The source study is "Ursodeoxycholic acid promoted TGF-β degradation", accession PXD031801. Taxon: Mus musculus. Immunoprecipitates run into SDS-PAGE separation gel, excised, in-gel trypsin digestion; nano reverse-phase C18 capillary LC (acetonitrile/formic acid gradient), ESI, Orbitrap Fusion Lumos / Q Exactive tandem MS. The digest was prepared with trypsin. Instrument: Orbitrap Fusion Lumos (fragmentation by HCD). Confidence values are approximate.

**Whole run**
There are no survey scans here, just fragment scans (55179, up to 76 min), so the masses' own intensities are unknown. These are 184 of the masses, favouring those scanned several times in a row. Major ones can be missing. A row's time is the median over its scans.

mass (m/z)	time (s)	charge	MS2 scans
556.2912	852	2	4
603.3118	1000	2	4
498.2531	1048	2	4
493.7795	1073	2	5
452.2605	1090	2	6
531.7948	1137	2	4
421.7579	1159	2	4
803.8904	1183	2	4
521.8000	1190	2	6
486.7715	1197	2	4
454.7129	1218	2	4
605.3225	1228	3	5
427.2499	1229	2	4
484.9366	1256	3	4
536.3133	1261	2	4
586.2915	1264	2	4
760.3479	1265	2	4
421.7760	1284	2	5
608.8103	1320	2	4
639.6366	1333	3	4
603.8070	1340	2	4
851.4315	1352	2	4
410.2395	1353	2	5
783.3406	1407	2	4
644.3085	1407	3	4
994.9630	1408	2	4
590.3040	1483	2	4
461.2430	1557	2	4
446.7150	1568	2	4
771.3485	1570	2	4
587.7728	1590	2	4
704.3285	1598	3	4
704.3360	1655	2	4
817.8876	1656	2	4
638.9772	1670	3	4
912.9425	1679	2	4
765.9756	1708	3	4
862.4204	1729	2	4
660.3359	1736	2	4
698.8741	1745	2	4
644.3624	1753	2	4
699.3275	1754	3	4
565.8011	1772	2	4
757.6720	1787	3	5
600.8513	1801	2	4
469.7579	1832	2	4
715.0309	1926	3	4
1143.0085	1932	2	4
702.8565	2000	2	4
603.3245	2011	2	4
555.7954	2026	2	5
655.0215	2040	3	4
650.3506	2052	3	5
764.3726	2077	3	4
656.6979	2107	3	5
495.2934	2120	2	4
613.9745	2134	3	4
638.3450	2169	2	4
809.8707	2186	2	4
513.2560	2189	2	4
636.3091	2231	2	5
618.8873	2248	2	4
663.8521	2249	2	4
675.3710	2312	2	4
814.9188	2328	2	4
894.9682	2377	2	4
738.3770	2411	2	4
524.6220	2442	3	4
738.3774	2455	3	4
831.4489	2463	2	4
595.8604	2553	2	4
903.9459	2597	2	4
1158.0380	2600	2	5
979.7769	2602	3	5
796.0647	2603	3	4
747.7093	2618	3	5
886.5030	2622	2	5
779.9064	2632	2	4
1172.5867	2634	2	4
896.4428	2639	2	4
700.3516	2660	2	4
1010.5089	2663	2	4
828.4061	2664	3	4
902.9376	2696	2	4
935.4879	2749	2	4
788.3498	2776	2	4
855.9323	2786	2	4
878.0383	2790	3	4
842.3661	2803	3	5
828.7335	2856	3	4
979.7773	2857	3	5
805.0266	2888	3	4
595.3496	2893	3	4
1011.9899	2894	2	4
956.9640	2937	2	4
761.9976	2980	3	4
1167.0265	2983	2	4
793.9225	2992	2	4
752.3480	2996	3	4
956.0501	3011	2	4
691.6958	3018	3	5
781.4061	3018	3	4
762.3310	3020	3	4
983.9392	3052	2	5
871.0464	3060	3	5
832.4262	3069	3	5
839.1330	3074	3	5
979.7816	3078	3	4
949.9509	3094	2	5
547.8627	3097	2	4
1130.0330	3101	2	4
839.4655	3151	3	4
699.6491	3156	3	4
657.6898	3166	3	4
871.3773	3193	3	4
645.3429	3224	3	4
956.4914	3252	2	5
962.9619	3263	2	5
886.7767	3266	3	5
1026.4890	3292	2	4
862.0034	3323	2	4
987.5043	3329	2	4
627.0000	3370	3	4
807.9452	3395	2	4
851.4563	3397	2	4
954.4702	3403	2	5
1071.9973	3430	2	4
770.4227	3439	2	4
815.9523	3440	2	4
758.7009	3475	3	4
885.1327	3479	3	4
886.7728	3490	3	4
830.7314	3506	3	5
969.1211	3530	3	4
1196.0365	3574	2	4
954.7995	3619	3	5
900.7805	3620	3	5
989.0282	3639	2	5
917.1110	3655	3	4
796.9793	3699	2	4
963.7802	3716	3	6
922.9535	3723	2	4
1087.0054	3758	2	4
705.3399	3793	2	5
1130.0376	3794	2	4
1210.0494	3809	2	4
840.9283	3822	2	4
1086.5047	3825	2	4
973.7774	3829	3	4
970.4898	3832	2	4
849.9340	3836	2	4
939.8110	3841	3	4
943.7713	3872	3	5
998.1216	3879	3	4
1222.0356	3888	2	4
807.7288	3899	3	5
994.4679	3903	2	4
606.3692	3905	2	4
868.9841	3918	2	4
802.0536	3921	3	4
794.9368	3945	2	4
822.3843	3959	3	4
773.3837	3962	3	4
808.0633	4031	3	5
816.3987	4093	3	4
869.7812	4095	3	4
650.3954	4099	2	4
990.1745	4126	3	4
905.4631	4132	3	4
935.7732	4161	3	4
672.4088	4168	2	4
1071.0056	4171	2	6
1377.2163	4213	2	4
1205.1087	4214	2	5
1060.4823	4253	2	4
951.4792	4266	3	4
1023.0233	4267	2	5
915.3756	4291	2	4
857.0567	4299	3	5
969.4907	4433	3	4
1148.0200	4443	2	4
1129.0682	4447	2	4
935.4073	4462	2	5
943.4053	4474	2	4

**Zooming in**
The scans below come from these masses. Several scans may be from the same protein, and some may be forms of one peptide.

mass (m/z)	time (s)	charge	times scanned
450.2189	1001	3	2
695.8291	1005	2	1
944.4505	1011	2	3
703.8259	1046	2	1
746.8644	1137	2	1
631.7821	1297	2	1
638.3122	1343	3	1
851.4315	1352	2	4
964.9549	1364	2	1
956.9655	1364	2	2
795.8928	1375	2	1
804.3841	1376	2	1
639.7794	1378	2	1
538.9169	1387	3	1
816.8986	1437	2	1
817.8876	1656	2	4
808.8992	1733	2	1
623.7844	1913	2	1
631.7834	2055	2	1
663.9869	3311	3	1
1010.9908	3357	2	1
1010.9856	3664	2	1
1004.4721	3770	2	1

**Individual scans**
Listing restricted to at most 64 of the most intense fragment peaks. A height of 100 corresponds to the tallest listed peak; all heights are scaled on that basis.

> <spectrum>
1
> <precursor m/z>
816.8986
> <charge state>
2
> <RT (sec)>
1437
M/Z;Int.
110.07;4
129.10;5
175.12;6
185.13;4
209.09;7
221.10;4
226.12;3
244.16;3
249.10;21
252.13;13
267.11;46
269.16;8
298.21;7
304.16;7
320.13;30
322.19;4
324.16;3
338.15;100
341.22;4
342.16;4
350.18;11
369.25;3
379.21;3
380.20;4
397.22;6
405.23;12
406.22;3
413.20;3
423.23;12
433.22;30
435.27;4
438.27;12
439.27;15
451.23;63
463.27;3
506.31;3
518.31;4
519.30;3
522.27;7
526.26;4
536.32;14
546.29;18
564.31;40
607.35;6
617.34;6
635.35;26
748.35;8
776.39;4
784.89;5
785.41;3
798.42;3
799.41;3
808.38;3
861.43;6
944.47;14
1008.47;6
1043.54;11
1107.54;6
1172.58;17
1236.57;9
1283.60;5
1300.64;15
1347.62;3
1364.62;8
Candidates:
- (+26)-NKQEVM(ox)ISDLEER 80%
- other 20%
From: Myosin-10 (Myh10, Q61879), if the peptide is right
Peak annotations: y1 175.12, b2-NH3 252.13, b2 269.16, y2 304.16, b3-H2O 379.21, b3-NH3 380.20, b3 397.22, b4 526.26, y4 546.29, y6 748.35, precursor-NH3^2 808.38, y7 861.43, y8-CH4SO 944.47, y8 1008.47, y9-CH4SO 1043.54, y9 1107.54, y10-CH4SO 1172.58, y10 1236.57, y11-CH4SO 1300.64, y11-NH3 1347.62, y11 1364.62

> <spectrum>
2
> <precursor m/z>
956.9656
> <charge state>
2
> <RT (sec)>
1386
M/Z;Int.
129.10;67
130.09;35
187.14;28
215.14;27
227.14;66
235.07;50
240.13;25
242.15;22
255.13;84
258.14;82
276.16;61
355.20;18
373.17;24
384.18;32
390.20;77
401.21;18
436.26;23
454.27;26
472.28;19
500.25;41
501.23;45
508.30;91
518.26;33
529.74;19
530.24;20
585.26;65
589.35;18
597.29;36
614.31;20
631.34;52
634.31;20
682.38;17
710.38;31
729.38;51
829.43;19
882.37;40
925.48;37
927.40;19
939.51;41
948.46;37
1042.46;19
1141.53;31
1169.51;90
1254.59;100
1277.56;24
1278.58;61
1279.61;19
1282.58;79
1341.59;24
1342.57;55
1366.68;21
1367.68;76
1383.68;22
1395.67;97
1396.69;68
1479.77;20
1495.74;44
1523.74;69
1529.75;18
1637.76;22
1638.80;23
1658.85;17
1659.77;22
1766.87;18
Candidates:
- (+26)-VEEEEERNQILQNEK 85%
- other 15%
From: Myosin-10 (Myh10, Q61879)
Peak annotations: y1-H2O 129.10, y1-NH3 130.09, a2 227.14, internal QI 242.15, b2 255.13, y2-H2O 258.14, y2 276.16, y3-NH3 373.17, b3 384.18, y3 390.20, y4-H2O 500.25, y4-NH3 501.23, y4 518.26, b9^2 585.26, y5-NH3 614.31, y5 631.34, b7 927.40, precursor-NH3^2 948.46, b9 1169.51, a10 1254.59, b10 1282.58, a11 1367.68, y11-NH3 1383.68, b11 1395.67, a12 1495.74, b12 1523.74, y12 1529.75, b13 1637.76

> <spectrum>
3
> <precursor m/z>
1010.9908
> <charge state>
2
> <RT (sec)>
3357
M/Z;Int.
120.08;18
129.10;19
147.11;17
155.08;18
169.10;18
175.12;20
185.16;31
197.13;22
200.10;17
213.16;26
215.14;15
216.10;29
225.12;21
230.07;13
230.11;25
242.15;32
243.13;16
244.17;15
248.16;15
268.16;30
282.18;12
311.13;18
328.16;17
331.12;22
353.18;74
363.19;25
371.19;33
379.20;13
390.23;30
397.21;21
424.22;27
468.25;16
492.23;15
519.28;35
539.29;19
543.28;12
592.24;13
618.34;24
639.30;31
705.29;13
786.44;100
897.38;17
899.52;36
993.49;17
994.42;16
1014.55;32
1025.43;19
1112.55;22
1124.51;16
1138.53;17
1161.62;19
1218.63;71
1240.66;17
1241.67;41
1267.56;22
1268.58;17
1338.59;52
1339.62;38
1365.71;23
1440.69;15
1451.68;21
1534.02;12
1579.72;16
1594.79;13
Candidates:
- ELQAQIAELQE(me)DFESEK 55%
- ELQAQIAELQED(me)FESEK 35%
Too few site-determining ions to place the modification firmly.
From: Myosin-10 (Myh10, Q61879)
Peak annotations, assuming the first: imm(F) 120.08, y1-H2O 129.10, y1 147.11, a2 215.14, b2-H2O 225.12, b2 243.13, internal QAQ 328.16, b3-H2O 353.18, y3 363.19, b3 371.19, b4-H2O 424.22, y4 492.23, y5 639.30, y7 897.38, y8 1025.43, y9 1138.53, y10 1267.56, y11 1338.59, y12 1451.68, y13 1579.72

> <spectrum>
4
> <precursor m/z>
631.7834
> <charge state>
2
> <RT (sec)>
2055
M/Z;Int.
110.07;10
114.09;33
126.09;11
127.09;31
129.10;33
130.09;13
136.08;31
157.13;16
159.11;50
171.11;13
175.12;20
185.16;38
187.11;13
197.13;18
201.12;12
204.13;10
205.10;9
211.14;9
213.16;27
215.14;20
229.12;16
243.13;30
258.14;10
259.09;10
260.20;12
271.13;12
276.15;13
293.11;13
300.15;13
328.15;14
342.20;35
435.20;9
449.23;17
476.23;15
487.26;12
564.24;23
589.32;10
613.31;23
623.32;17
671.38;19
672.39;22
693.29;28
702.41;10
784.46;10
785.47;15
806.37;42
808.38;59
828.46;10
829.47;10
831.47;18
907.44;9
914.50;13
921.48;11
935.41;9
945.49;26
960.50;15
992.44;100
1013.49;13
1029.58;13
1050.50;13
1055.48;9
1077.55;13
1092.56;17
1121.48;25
Candidates:
- (ac)-VEGELEEMER 85%
- other 15%
From: Myosin-10 (Myh10, Q61879)
Peak annotations: a1 114.09, y1 175.12, a2 243.13, b2 271.13, a3 300.15, b3 328.15, y3 435.20, y4 564.24, y5 693.29, y6 806.37, y7 935.41, y8 992.44, y9 1121.48

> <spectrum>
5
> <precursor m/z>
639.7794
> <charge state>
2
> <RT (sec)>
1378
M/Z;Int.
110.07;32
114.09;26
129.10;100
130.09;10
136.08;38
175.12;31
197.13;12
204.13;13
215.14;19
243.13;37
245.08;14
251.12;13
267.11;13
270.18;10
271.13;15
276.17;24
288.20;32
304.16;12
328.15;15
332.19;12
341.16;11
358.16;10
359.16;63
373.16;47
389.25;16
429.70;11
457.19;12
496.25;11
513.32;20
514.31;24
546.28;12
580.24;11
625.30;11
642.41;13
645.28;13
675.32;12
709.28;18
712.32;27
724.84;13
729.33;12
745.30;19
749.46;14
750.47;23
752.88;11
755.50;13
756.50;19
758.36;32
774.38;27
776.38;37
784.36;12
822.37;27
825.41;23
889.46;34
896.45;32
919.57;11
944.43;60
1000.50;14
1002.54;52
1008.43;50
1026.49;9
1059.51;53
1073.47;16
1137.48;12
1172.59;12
Against scan 4, this peptide measures about 15.99 Da heavier. Recurring here: that scan's b2, b3 and y1. Moved by the same mass: scan 4's y4 to 580.24, y5 to 709.28, y6 to 822.37, y8 to 1008.43, y9 to 1137.48.
Candidates:
- (ac)-VEGELEEM(ox)ER 85%
- other 15%
From: Myosin-10 (Myh10, Q61879)
Peak annotations: a1 114.09, y1 175.12, a2 243.13, b2 271.13, y2 304.16, b3 328.15, b4 457.19, y4 580.24, y5-CH4SO 645.28, y5 709.28, y6 822.37, y8-CH4SO 944.43, y8 1008.43, y9 1137.48

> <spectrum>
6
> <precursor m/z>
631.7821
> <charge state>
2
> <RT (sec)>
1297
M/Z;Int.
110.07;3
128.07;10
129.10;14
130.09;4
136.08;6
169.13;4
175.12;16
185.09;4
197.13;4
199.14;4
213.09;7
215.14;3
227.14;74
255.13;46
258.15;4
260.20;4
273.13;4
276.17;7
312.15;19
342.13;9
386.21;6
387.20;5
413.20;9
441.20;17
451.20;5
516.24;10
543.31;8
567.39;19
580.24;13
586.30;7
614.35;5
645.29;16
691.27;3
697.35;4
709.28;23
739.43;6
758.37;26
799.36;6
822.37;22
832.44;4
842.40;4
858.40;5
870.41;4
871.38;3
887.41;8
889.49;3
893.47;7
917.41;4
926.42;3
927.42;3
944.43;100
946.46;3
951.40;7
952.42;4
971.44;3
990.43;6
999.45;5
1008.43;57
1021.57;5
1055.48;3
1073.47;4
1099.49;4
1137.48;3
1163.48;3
Against scan 5, this peptide measures about 15.99 Da lighter. Shared peaks include that scan's y1, y4, y5, y6, y8 and y9. Moved by the same mass: scan 5's b2 to 255.13, b3 to 312.15, b4 to 441.20.
Candidates:
- (+26)-VEGELEEM(ox)ER 80%
- other 20%
From: Myosin-10 (Myh10, Q61879), if the peptide is right
Peak annotations: y1 175.12, a2 227.14, b2 255.13, b3 312.15, a4 413.20, b4 441.20, y3 451.20, y4-CH4SO 516.24, y4 580.24, y5-CH4SO 645.29, y5-H2O 691.27, y5 709.28, y6-CH4SO 758.37, y6 822.37, y7-CH4SO 887.41, y8-CH4SO 944.43, y7 951.40, y8-H2O 990.43, y8 1008.43, y9-CH4SO 1073.47, y9 1137.48

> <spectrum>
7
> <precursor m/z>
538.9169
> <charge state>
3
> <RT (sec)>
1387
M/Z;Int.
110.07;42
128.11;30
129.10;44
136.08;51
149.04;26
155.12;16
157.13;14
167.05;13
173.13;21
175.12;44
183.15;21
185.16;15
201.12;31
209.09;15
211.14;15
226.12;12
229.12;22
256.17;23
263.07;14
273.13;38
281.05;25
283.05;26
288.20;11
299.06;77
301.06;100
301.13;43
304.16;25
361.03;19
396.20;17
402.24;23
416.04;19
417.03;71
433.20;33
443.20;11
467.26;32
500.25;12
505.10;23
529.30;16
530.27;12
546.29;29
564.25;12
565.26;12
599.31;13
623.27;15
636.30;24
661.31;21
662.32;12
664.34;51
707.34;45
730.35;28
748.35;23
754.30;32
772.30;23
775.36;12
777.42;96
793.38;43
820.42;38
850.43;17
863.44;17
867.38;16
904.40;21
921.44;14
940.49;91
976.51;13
Candidates:
- NKQEVMISDLEER with an aluminium ion in place of three protons (+23.958 Da) (unlocalised) 90%
From: Myosin-10 (Myh10, Q61879)
Peak annotations: y1 175.12, b2-NH3 226.12, y2 304.16, y3 433.20, y7^2 443.20, b4 500.25, y4 546.29, b5 599.31, b6 730.35, y6-H2O 754.30, y6 772.30, y7-H2O 867.38

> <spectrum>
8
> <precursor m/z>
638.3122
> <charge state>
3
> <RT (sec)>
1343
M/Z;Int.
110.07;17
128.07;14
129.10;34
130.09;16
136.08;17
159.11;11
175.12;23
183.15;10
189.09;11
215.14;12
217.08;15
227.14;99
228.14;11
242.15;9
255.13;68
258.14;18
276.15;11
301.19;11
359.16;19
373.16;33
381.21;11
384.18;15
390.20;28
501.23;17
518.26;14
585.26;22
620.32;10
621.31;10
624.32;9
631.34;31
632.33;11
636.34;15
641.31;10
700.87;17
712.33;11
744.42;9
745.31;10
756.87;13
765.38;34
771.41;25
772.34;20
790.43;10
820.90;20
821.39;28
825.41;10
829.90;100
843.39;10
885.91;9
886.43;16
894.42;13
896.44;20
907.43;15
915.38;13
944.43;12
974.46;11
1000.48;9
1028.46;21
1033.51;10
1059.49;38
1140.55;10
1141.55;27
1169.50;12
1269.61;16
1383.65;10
The same neutral mass as scan 2, in a different charge state. Shared peaks include scan 2's b2, b3, b9, b9^2, y2, y3, y4 and y5.
Candidates:
- (+26)-VEEEEERNQILQNEK 75%
- other 25%
From: Myosin-10 (Myh10, Q61879), if the peptide is right
Peak annotations: y1-H2O 129.10, y1-NH3 130.09, a2 227.14, internal QI 242.15, b2 255.13, y2-H2O 258.14, y2 276.15, b3 384.18, y3 390.20, y4-NH3 501.23, y4 518.26, b9^2 585.26, y5 631.34, y10^2 636.34, y6 744.42, y12-NH3^2 756.87, y12^2 765.38, y13-H2O^2 820.90, y13-NH3^2 821.39, y13^2 829.90, y14-NH3^2 885.91, y14^2 894.42, b9 1169.50

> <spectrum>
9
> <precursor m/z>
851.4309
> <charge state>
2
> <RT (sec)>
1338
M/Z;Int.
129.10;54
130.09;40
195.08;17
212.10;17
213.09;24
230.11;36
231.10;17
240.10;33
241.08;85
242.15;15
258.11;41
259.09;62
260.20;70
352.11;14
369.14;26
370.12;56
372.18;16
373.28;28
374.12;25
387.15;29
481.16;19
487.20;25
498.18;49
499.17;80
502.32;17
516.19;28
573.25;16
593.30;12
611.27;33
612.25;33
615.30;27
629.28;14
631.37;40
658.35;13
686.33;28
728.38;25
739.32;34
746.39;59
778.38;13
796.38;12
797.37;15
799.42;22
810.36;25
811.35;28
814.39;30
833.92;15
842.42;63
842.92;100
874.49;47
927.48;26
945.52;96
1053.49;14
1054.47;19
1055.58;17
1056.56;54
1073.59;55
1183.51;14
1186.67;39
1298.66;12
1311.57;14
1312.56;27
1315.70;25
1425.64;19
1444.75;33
Candidates:
- QEEELQAKDEELLK 99%
From: Myosin-10 (Myh10, Q61879)
Peak annotations: y1-H2O 129.10, y1-NH3 130.09, a2 230.11, internal EE-CO 231.10, b2-H2O 240.10, b2-NH3 241.08, internal LQ 242.15, b2 258.11, internal EE 259.09, y2 260.20, b3-H2O 369.14, b3-NH3 370.12, internal EEL 372.18, y3 373.28, internal DEE 374.12, b3 387.15, internal DEEL 487.20, b4-H2O 498.18, b4-NH3 499.17, y4 502.32, b4 516.19, b5-H2O 611.27, b5-NH3 612.25, b5 629.28, y5 631.37, y11^2 658.35, y6-H2O 728.38, b6-H2O 739.32, y6 746.39, b13^2 778.38, b7-H2O 810.36, b7-NH3 811.35, precursor-H2O^2 842.42, precursor-NH3^2 842.92, y7 874.49, y8 945.52, b9-H2O 1053.49, b9-NH3 1054.47, y9-H2O 1055.58, y9-NH3 1056.56, y9 1073.59, b10-NH3 1183.51, y10 1186.67, b11-H2O 1311.57, b11-NH3 1312.56, y11 1315.70, b12-NH3 1425.64, y12 1444.75

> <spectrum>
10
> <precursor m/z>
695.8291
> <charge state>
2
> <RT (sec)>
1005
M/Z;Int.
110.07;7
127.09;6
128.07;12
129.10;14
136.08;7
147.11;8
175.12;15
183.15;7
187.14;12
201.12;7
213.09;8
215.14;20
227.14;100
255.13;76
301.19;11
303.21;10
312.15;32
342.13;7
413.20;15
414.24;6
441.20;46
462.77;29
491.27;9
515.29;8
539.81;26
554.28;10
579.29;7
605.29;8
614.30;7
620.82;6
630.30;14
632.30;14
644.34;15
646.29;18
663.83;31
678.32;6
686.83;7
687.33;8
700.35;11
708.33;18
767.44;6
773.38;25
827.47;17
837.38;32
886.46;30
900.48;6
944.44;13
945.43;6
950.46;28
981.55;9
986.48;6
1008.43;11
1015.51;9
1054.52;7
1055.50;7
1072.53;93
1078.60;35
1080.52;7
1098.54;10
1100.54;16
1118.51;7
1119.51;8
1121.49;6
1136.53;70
Candidates:
- (+26)-VEGELEEM(ox)ERK 50%
- other 50%
From: Myosin-10 (Myh10, Q61879), if the peptide is right
Peak annotations: y1-H2O 129.10, y1 147.11, a2 227.14, b2 255.13, y2 303.21, b3 312.15, a4 413.20, y3-H2O 414.24, b4 441.20, y4-CH4SO 515.29, b5 554.28, y4 579.29, y5-CH4SO 644.34, precursor-CH4SO^2 663.83, precursor-H2O^2 686.83, precursor-H2O^2 iso1 687.33, y5 708.33, y6-CH4SO 773.38, y6 837.38, y7-CH4SO 886.46, y7 950.46, y8-CH4SO 1015.51, y9-CH4SO 1072.53, y9-H2O 1118.51, y9-NH3 1119.51, y9 1136.53

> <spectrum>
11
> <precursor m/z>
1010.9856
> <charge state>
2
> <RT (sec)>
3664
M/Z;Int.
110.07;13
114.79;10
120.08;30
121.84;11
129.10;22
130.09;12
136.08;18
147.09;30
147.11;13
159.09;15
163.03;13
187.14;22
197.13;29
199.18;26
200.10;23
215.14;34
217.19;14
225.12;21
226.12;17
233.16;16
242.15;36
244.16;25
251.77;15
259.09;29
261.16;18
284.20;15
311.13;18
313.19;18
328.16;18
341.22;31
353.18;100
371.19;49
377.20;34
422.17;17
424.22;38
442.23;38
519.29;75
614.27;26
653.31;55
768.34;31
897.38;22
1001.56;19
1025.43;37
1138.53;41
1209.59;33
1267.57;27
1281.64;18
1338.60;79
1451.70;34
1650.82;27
Candidates:
- ELQAQIAELQEDFESE(me)K 85%
- other 15%
From: Myosin-10 (Myh10, Q61879)
Peak annotations: imm(F) 120.08, y1-H2O 129.10, y1-NH3 130.09, y1 147.11, internal QA 200.10, a2 215.14, b2-H2O 225.12, internal LQ 242.15, internal LQA 313.19, internal QAQ 328.16, b3-H2O 353.18, b3 371.19, y3 377.20, b4-H2O 424.22, b4 442.23, y5 653.31, y6 768.34, y7 897.38, y8 1025.43, y9 1138.53, y10 1267.57, y11 1338.60, y12 1451.70

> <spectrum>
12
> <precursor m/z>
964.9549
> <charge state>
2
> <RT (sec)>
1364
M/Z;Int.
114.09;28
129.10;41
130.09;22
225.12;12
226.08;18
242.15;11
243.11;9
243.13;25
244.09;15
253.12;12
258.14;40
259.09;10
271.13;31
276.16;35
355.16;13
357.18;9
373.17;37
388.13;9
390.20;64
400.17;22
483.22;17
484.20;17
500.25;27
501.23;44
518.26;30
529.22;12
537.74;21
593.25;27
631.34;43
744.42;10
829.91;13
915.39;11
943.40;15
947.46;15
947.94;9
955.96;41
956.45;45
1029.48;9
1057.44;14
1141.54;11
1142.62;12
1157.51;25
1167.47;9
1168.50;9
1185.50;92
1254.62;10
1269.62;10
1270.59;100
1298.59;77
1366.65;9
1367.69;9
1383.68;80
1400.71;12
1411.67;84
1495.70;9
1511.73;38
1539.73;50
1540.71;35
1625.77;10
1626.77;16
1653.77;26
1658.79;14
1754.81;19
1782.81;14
Compared with scan 2, the neutral mass is about 15.98 Da heavier. Shared peaks include that scan's y2, y3, y4 and y5. Shifted by that mass, divided by the ion's charge: that scan's b7 to 943.40, b9 to 1185.50, b9^2 to 593.25, b10 to 1298.59, b11 to 1411.67.
Candidates:
- (ac)-VEEEEERNQILQNEK 75%
- other 25%
From: Myosin-10 (Myh10, Q61879), if the peptide is right
Peak annotations: a1 114.09, y1-H2O 129.10, y1-NH3 130.09, internal NE-H2O 226.08, internal QI 242.15, internal NQ 243.11, a2 243.13, internal NE 244.09, b2-H2O 253.12, y2-H2O 258.14, internal EE 259.09, b2 271.13, y2 276.16, y3-NH3 373.17, internal EEE 388.13, y3 390.20, b3 400.17, y4-H2O 500.25, y4-NH3 501.23, y4 518.26, b4 529.22, b9^2 593.25, y5 631.34, y6 744.42, y13^2 829.91, b7 943.40, precursor-H2O^2 955.96, precursor-NH3^2 956.45, b8 1057.44, y9 1142.62, a9 1157.51, b9 1185.50, a10 1270.59, b10 1298.59, y11-NH3 1383.68, y11 1400.71, b11 1411.67, y12-H2O 1511.73, b12 1539.73, a13 1625.77, a13 iso1 1626.77, b13 1653.77, y13 1658.79, a14 1754.81, b14 1782.81

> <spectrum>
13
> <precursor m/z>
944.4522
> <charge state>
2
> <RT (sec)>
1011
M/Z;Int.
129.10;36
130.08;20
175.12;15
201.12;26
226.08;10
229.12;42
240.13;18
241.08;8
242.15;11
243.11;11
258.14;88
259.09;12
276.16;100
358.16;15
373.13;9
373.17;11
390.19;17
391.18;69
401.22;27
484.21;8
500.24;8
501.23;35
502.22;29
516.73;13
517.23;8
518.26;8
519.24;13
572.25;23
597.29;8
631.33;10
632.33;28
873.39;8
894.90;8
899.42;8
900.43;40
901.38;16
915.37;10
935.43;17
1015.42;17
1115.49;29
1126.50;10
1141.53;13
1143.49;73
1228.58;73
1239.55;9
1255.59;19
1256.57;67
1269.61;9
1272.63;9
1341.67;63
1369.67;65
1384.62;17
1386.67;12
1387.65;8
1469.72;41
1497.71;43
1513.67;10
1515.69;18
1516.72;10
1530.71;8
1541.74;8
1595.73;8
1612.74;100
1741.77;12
Candidates:
- VEEEEERNQILQN(deam)EK 99%
From: Myosin-10 (Myh10, Q61879)
Peak annotations: y1-H2O 129.10, y1-NH3 130.08, a2 201.12, b2 229.12, internal EE-H2O 241.08, internal QI 242.15, internal NQ 243.11, y2-H2O 258.14, internal EE 259.09, y2 276.16, b3 358.16, y3-H2O 373.17, y3 391.18, y4-H2O 501.23, y4-NH3 502.22, y4 519.24, b9^2 572.25, y5 632.33, a7 873.39, y14^2 894.90, b7 901.38, precursor-H2O^2 935.43, b8 1015.42, a9 1115.49, b9 1143.49, a10 1228.58, b10-NH3 1239.55, b10 1256.57, y10 1272.63, b11 1369.67, a12 1469.72, b12 1497.71, y12 1530.71, b13-NH3 1595.73, b13 1612.74, b14 1741.77

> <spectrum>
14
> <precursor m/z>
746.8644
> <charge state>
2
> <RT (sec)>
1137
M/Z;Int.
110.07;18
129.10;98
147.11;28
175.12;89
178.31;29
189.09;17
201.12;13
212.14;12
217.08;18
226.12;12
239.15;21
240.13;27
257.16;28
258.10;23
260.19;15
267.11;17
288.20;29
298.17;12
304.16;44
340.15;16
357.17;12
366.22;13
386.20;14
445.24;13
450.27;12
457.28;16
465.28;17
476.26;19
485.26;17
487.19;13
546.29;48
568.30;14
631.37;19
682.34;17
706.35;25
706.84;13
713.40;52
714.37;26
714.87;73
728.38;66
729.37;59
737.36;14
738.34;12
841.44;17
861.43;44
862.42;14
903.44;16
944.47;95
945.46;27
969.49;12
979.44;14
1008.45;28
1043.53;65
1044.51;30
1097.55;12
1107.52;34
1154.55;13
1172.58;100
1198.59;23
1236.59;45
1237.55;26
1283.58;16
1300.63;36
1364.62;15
Against scan 7, the neutral mass is about 122.01 Da lighter. Recurring here: scan 7's y1, y2 and y4.
Candidates:
- KQEVM(ox)ISDLEER 99%
From: Myosin-10 (Myh10, Q61879)
Peak annotations: y1 175.12, b2-H2O 239.15, b2-NH3 240.13, b2 257.16, y2 304.16, internal QEV 357.17, b3 386.20, a4 457.28, b4 485.26, y4 546.29, precursor-CH4SO^2 714.87, precursor-NH3^2 738.34, y7 861.43, y8-CH4SO 944.47, b9-NH3 1043.53, y9 1107.52, y10-CH4SO 1172.58, y10 1236.59, b11-H2O 1300.63, y11 1364.62

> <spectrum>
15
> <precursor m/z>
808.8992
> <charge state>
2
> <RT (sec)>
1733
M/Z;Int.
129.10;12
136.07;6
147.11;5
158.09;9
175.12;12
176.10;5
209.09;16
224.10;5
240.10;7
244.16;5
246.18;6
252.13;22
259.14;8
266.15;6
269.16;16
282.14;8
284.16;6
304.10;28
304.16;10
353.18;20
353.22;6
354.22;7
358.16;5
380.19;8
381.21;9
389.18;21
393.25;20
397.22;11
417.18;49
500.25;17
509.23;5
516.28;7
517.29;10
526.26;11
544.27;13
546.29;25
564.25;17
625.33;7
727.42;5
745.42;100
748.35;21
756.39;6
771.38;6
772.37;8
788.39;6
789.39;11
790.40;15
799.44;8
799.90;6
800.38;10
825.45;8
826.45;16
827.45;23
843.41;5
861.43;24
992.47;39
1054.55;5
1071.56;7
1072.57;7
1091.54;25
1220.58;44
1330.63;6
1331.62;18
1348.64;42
Against scan 7, this peptide measures about 2.05 Da heavier. Recurring here: scan 7's y1, y2 and y4.
Candidates:
- (+26)-NKQEVMISDLEER 80%
- other 20%
From: Myosin-10 (Myh10, Q61879), if the peptide is right
Peak annotations: y1-NH3 158.09, y1 175.12, b2-NH3 252.13, b2 269.16, y2 304.16, internal DLE 358.16, b3-NH3 380.19, b3 397.22, b4-NH3 509.23, b4 526.26, y4 546.29, b5 625.33, y6 748.35, precursor-H2O^2 799.90, y7-H2O 843.41, y7 861.43, y8 992.47, y9 1091.54, y10 1220.58, y11-H2O 1330.63, y11-NH3 1331.62, y11 1348.64

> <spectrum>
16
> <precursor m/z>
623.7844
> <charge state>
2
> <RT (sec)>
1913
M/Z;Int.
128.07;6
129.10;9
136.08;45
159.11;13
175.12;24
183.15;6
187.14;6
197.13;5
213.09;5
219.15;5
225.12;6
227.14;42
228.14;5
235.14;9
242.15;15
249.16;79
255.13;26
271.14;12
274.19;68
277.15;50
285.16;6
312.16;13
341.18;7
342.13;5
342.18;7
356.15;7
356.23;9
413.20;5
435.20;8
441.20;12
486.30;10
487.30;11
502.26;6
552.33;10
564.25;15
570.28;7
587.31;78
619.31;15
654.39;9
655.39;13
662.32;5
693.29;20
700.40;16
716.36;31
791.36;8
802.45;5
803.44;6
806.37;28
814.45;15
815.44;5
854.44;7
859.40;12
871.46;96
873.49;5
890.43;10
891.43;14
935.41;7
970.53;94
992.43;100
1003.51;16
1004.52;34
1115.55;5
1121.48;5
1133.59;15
Against scan 4, the neutral mass is about 16.00 Da lighter. Recurring here: that scan's y1, y3, y4, y5, y6, y7, y8 and y9. Moved by the same mass: scan 4's b2 to 255.13, b3 to 312.16.
Candidates:
- (+26)-VEGELEEMER 85%
- other 15%
From: Myosin-10 (Myh10, Q61879)
Peak annotations: y1 175.12, a2 227.14, b2 255.13, b3 312.16, a4 413.20, y3 435.20, b4 441.20, y4 564.25, y5 693.29, y6 806.37, y7 935.41, y8 992.43, y9 1121.48

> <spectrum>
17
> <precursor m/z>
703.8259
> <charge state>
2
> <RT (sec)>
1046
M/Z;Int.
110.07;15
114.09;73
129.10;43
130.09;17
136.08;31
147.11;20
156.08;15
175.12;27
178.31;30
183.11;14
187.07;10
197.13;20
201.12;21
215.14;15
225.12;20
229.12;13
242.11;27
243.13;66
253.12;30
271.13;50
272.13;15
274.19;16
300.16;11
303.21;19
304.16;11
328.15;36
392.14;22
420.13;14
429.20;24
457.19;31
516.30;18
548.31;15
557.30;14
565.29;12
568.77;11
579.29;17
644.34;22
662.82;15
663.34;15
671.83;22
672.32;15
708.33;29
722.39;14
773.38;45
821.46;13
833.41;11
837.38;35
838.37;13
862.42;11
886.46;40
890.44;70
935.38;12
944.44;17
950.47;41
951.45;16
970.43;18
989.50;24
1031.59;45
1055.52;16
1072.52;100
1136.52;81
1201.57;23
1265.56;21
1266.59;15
Against scan 5, the neutral mass is about 128.09 Da heavier. Shared peaks include scan 5's b2, b3 and b4. Shifted by that mass: scan 5's y1 to 303.21 (y2 here), y4 to 708.33 (y5 here), y5 to 837.38 (y6 here), y6 to 950.47 (y7 here), y8 to 1136.52 (y9 here).
Candidates:
- (ac)-VEGELEEM(ox)ERK 85%
- other 15%
From: Myosin-10 (Myh10, Q61879)
Peak annotations: a1 114.09, y1-H2O 129.10, y1-NH3 130.09, y1 147.11, a2 243.13, b2-H2O 253.12, b2 271.13, a3 300.16, y2 303.21, b3 328.15, a4 429.20, b4 457.19, y9^2 568.77, y4 579.29, y5-CH4SO 644.34, precursor-CH4SO^2 671.83, y5 708.33, y6-CH4SO 773.38, y6 837.38, y7-CH4SO 886.46, y7 950.47, y9-CH4SO 1072.52, y9 1136.52, y10-CH4SO 1201.57, y10 1265.56

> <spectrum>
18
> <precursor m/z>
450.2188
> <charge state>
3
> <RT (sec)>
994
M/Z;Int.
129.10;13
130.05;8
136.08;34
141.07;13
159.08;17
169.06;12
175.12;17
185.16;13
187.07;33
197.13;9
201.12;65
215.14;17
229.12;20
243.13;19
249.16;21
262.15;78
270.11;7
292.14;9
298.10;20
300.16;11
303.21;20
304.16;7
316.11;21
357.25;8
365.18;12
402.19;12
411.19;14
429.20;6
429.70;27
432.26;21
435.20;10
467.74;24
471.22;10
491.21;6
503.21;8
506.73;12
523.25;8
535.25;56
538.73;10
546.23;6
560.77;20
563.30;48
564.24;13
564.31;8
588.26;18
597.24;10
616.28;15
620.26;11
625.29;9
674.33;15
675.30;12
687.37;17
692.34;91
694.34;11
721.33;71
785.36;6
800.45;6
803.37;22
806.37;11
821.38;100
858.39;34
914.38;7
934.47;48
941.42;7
Candidates:
- VEGELEEMERK 99%
From: Myosin-10 (Myh10, Q61879)
Peak annotations: y1-H2O 129.10, internal EG-CO 159.08, internal EG-H2O 169.06, internal EG 187.07, a2 201.12, internal EL-CO 215.14, b2 229.12, internal EL 243.13, internal EGE-H2O 298.10, internal GEL 300.16, y2 303.21, internal EGE 316.11, y6-H2O^2 402.19, y6^2 411.19, internal EGEL 429.20, y3 432.26, y7^2 467.74, internal LEEM 503.21, y8-H2O^2 523.25, internal EMER 546.23, y9^2 560.77, y4 563.30, y10-H2O^2 616.28, y10^2 625.29, y5-H2O 674.33, y5 692.34, y6-H2O 803.37, y6 821.38, y7 934.47

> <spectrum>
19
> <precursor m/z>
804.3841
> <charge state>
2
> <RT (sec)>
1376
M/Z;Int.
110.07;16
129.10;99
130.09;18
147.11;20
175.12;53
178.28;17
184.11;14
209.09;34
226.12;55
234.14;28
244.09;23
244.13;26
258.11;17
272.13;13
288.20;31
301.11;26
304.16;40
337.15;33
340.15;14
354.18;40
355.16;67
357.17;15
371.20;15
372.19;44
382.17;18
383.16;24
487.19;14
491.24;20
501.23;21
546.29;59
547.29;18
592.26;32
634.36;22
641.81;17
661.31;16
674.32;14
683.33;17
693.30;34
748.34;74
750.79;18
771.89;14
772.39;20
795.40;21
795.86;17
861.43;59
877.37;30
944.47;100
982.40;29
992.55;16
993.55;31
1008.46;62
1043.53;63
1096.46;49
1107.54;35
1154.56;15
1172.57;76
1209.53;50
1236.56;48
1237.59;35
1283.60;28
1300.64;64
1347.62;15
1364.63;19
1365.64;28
Relative to scan 14, this peptide measures about 115.04 Da heavier. Shared peaks include scan 14's y1, y2, y4, y7, y9, y10 and y11. Shifted by that mass: scan 14's b2 to 372.19 (b3 here), b3 to 501.23 (b4 here).
Candidates:
- N(deam)KQEVM(ox)ISDLEER 98%
From: Myosin-10 (Myh10, Q61879)
Peak annotations: y1 175.12, b2-H2O 226.12, b2 244.13, y2 304.16, b3-H2O 354.18, b3-NH3 355.16, internal QEV 357.17, b3 372.19, b4 501.23, y4 546.29, y5 661.31, b6-CH4SO 683.33, y6 748.34, precursor-NH3^2 795.86, y7 861.43, y8-CH4SO 944.47, y8 1008.46, y9-CH4SO 1043.53, y9 1107.54, y10-CH4SO 1172.57, y10 1236.56, y11-NH3 1347.62, y11 1364.63, y11 iso1 1365.64

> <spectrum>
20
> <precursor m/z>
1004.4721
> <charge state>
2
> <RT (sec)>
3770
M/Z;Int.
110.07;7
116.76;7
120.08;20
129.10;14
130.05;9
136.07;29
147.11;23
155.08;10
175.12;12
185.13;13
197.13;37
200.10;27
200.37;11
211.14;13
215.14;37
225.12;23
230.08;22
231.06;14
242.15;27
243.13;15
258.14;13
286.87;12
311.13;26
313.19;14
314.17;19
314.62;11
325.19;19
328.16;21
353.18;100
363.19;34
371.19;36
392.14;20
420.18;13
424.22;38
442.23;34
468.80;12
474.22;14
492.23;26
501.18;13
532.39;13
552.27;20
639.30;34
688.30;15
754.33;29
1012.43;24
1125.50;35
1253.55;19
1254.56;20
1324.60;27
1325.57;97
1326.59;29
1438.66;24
Compared with scan 11, this peptide measures about 13.03 Da lighter. Shared peaks include scan 11's b3, b4 and y1. Shifted by that mass: scan 11's y9 to 1125.50, y10 to 1254.56, y11 to 1325.57, y12 to 1438.66.
Candidates:
- ELQAQIAELQ(deam)EDFESEK 98%
From: Myosin-10 (Myh10, Q61879)
Peak annotations: imm(F) 120.08, y1-H2O 129.10, y1 147.11, internal IA 185.13, internal QA 200.10, a2 215.14, b2-H2O 225.12, internal LQ 242.15, b2 243.13, y2-H2O 258.14, internal LQA 313.19, internal IAE 314.17, b3-H2O 353.18, y3 363.19, b3 371.19, internal EDF 392.14, b4-H2O 424.22, b4 442.23, y4-H2O 474.22, y4 492.23, b5-H2O 552.27, y5 639.30, y6 754.33, y8 1012.43, y9 1125.50, y10 1254.56, y11 1325.57, y12 1438.66

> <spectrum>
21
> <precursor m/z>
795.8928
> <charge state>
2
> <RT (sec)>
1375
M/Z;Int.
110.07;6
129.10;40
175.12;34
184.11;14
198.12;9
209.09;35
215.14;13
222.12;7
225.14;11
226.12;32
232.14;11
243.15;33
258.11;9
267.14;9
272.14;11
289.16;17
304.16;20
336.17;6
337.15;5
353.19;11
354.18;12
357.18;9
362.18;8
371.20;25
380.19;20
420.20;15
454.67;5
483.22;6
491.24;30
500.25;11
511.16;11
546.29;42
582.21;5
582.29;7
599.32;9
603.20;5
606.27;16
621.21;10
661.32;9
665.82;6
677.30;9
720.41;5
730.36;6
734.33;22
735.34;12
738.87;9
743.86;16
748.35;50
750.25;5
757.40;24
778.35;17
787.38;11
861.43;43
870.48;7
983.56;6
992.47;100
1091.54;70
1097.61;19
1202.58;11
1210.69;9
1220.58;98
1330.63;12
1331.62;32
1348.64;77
Against scan 7, this peptide measures about 23.96 Da lighter. The peaks in common include that scan's b4, b5, b6, y1, y2 and y4. Moved by the same mass: that scan's y6 to 748.35.
Candidates:
- NKQEVMISDLEER 99%
From: Myosin-10 (Myh10, Q61879)
Peak annotations: y1 175.12, b2-H2O 225.14, b2-NH3 226.12, b2 243.15, internal QE 258.11, y2 304.16, b3-H2O 353.19, b3-NH3 354.18, internal QEV 357.18, b3 371.20, b4-NH3 483.22, b4 500.25, y4 546.29, b5-NH3 582.29, b5 599.32, y5 661.32, y11-H2O^2 665.82, b6 730.36, y12^2 738.87, y6 748.35, precursor-NH3^2 787.38, y7 861.43, y8 992.47, y9 1091.54, y10-H2O 1202.58, y10 1220.58, y11-H2O 1330.63, y11-NH3 1331.62, y11 1348.64
Likely also present: ELHINLIPNKQDR, charge 2, m/z 795.44; its peaks: b3 380.19, y6 757.40, y7 870.48, y9 1097.61, y10 1210.69

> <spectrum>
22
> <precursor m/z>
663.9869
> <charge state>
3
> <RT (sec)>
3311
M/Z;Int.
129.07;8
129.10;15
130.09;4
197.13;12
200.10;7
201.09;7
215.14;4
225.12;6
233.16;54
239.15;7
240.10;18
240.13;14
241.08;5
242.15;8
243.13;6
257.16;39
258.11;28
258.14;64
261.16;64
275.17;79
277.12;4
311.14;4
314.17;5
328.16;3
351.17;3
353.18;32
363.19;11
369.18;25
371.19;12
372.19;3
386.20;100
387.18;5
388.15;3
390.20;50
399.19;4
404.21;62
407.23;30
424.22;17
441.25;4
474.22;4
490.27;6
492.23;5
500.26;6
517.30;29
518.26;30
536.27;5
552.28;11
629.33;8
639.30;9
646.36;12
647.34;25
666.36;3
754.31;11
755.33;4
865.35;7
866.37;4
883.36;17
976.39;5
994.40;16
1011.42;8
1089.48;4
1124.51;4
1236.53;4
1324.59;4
Candidates: not identified

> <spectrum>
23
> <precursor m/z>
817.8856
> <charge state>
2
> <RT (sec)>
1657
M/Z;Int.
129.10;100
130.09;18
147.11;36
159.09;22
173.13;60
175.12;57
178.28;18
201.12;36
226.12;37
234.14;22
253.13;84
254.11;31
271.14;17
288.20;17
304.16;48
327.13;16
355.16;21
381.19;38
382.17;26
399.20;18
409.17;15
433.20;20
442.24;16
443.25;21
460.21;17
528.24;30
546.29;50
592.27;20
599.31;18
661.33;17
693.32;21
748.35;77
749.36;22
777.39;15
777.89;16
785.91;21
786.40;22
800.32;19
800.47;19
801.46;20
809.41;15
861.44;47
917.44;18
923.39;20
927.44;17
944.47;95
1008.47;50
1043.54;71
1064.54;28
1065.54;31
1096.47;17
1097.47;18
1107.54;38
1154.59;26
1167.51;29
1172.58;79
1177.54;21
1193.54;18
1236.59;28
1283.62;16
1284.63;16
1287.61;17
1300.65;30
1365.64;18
Against scan 19, this peptide measures about 27.00 Da heavier. The peaks in common include scan 19's y2, y4, y5, y6, y7, y8, y9 and y10. Shifted by that mass: that scan's b3 to 399.20, b4 to 528.24.
Candidates:
- (fo)-NKQEVM(ox)ISDLEER 85%
- other 15%
From: Myosin-10 (Myh10, Q61879)
Peak annotations: y1 175.12, b2-H2O 253.13, b2-NH3 254.11, b2 271.14, y2 304.16, b3-H2O 381.19, b3-NH3 382.17, b3 399.20, y3 433.20, b4 528.24, y4 546.29, y5 661.33, y6 748.35, y7 861.44, y8-CH4SO 944.47, y8 1008.47, y9-CH4SO 1043.54, y9 1107.54, y10-CH4SO 1172.58, y10 1236.59

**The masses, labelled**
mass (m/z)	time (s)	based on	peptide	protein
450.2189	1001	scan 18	VEGELEEMERK	Myh10
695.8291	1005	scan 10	(+26)-VEGELEEM(ox)ERK (uncertain)	Myh10, if the peptide is right
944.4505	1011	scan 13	VEEEEERNQILQN(deam)EK	Myh10
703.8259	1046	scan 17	(ac)-VEGELEEM(ox)ERK	Myh10
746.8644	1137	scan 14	KQEVM(ox)ISDLEER	Myh10
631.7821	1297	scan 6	(+26)-VEGELEEM(ox)ER (uncertain)	Myh10, if the peptide is right
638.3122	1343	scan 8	(+26)-VEEEEERNQILQNEK (uncertain)	Myh10, if the peptide is right
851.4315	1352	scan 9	QEEELQAKDEELLK	Myh10
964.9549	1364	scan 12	(ac)-VEEEEERNQILQNEK (uncertain)	Myh10, if the peptide is right
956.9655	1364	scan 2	(+26)-VEEEEERNQILQNEK	Myh10
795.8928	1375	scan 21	NKQEVMISDLEER	Myh10
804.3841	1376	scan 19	N(deam)KQEVM(ox)ISDLEER	Myh10
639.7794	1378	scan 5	(ac)-VEGELEEM(ox)ER	Myh10
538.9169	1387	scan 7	NKQEVMISDLEER and an aluminium ion in place of three protons (+23.958 Da), position not fixed by the fragments	Myh10
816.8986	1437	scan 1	(+26)-NKQEVM(ox)ISDLEER (uncertain)	Myh10, if the peptide is right
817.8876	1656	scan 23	(fo)-NKQEVM(ox)ISDLEER	Myh10
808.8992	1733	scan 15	(+26)-NKQEVMISDLEER (uncertain)	Myh10, if the peptide is right
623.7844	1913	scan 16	(+26)-VEGELEEMER	Myh10
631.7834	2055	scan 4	(ac)-VEGELEEMER	Myh10
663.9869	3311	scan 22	unlabelled	-
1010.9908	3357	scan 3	ELQAQIAELQE(me)DFESEK (site uncertain)	Myh10
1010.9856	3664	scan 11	ELQAQIAELQEDFESE(me)K	Myh10
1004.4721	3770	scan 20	ELQAQIAELQ(deam)EDFESEK	Myh10

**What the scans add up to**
- Scans 2, 3, 4, 5, 7, 9, 11, 13, 14, 16, 17, 18, 19, 20, 21 and 23: 7 peptides of Myosin-10 (Myh10, Q61879). These scans cover residues 850-863, 871-881, 931-945, 1030-1042 and 1115-1131 of its 1976 residues. Scans 1, 6, 8, 10, 12 and 15 may belong here too.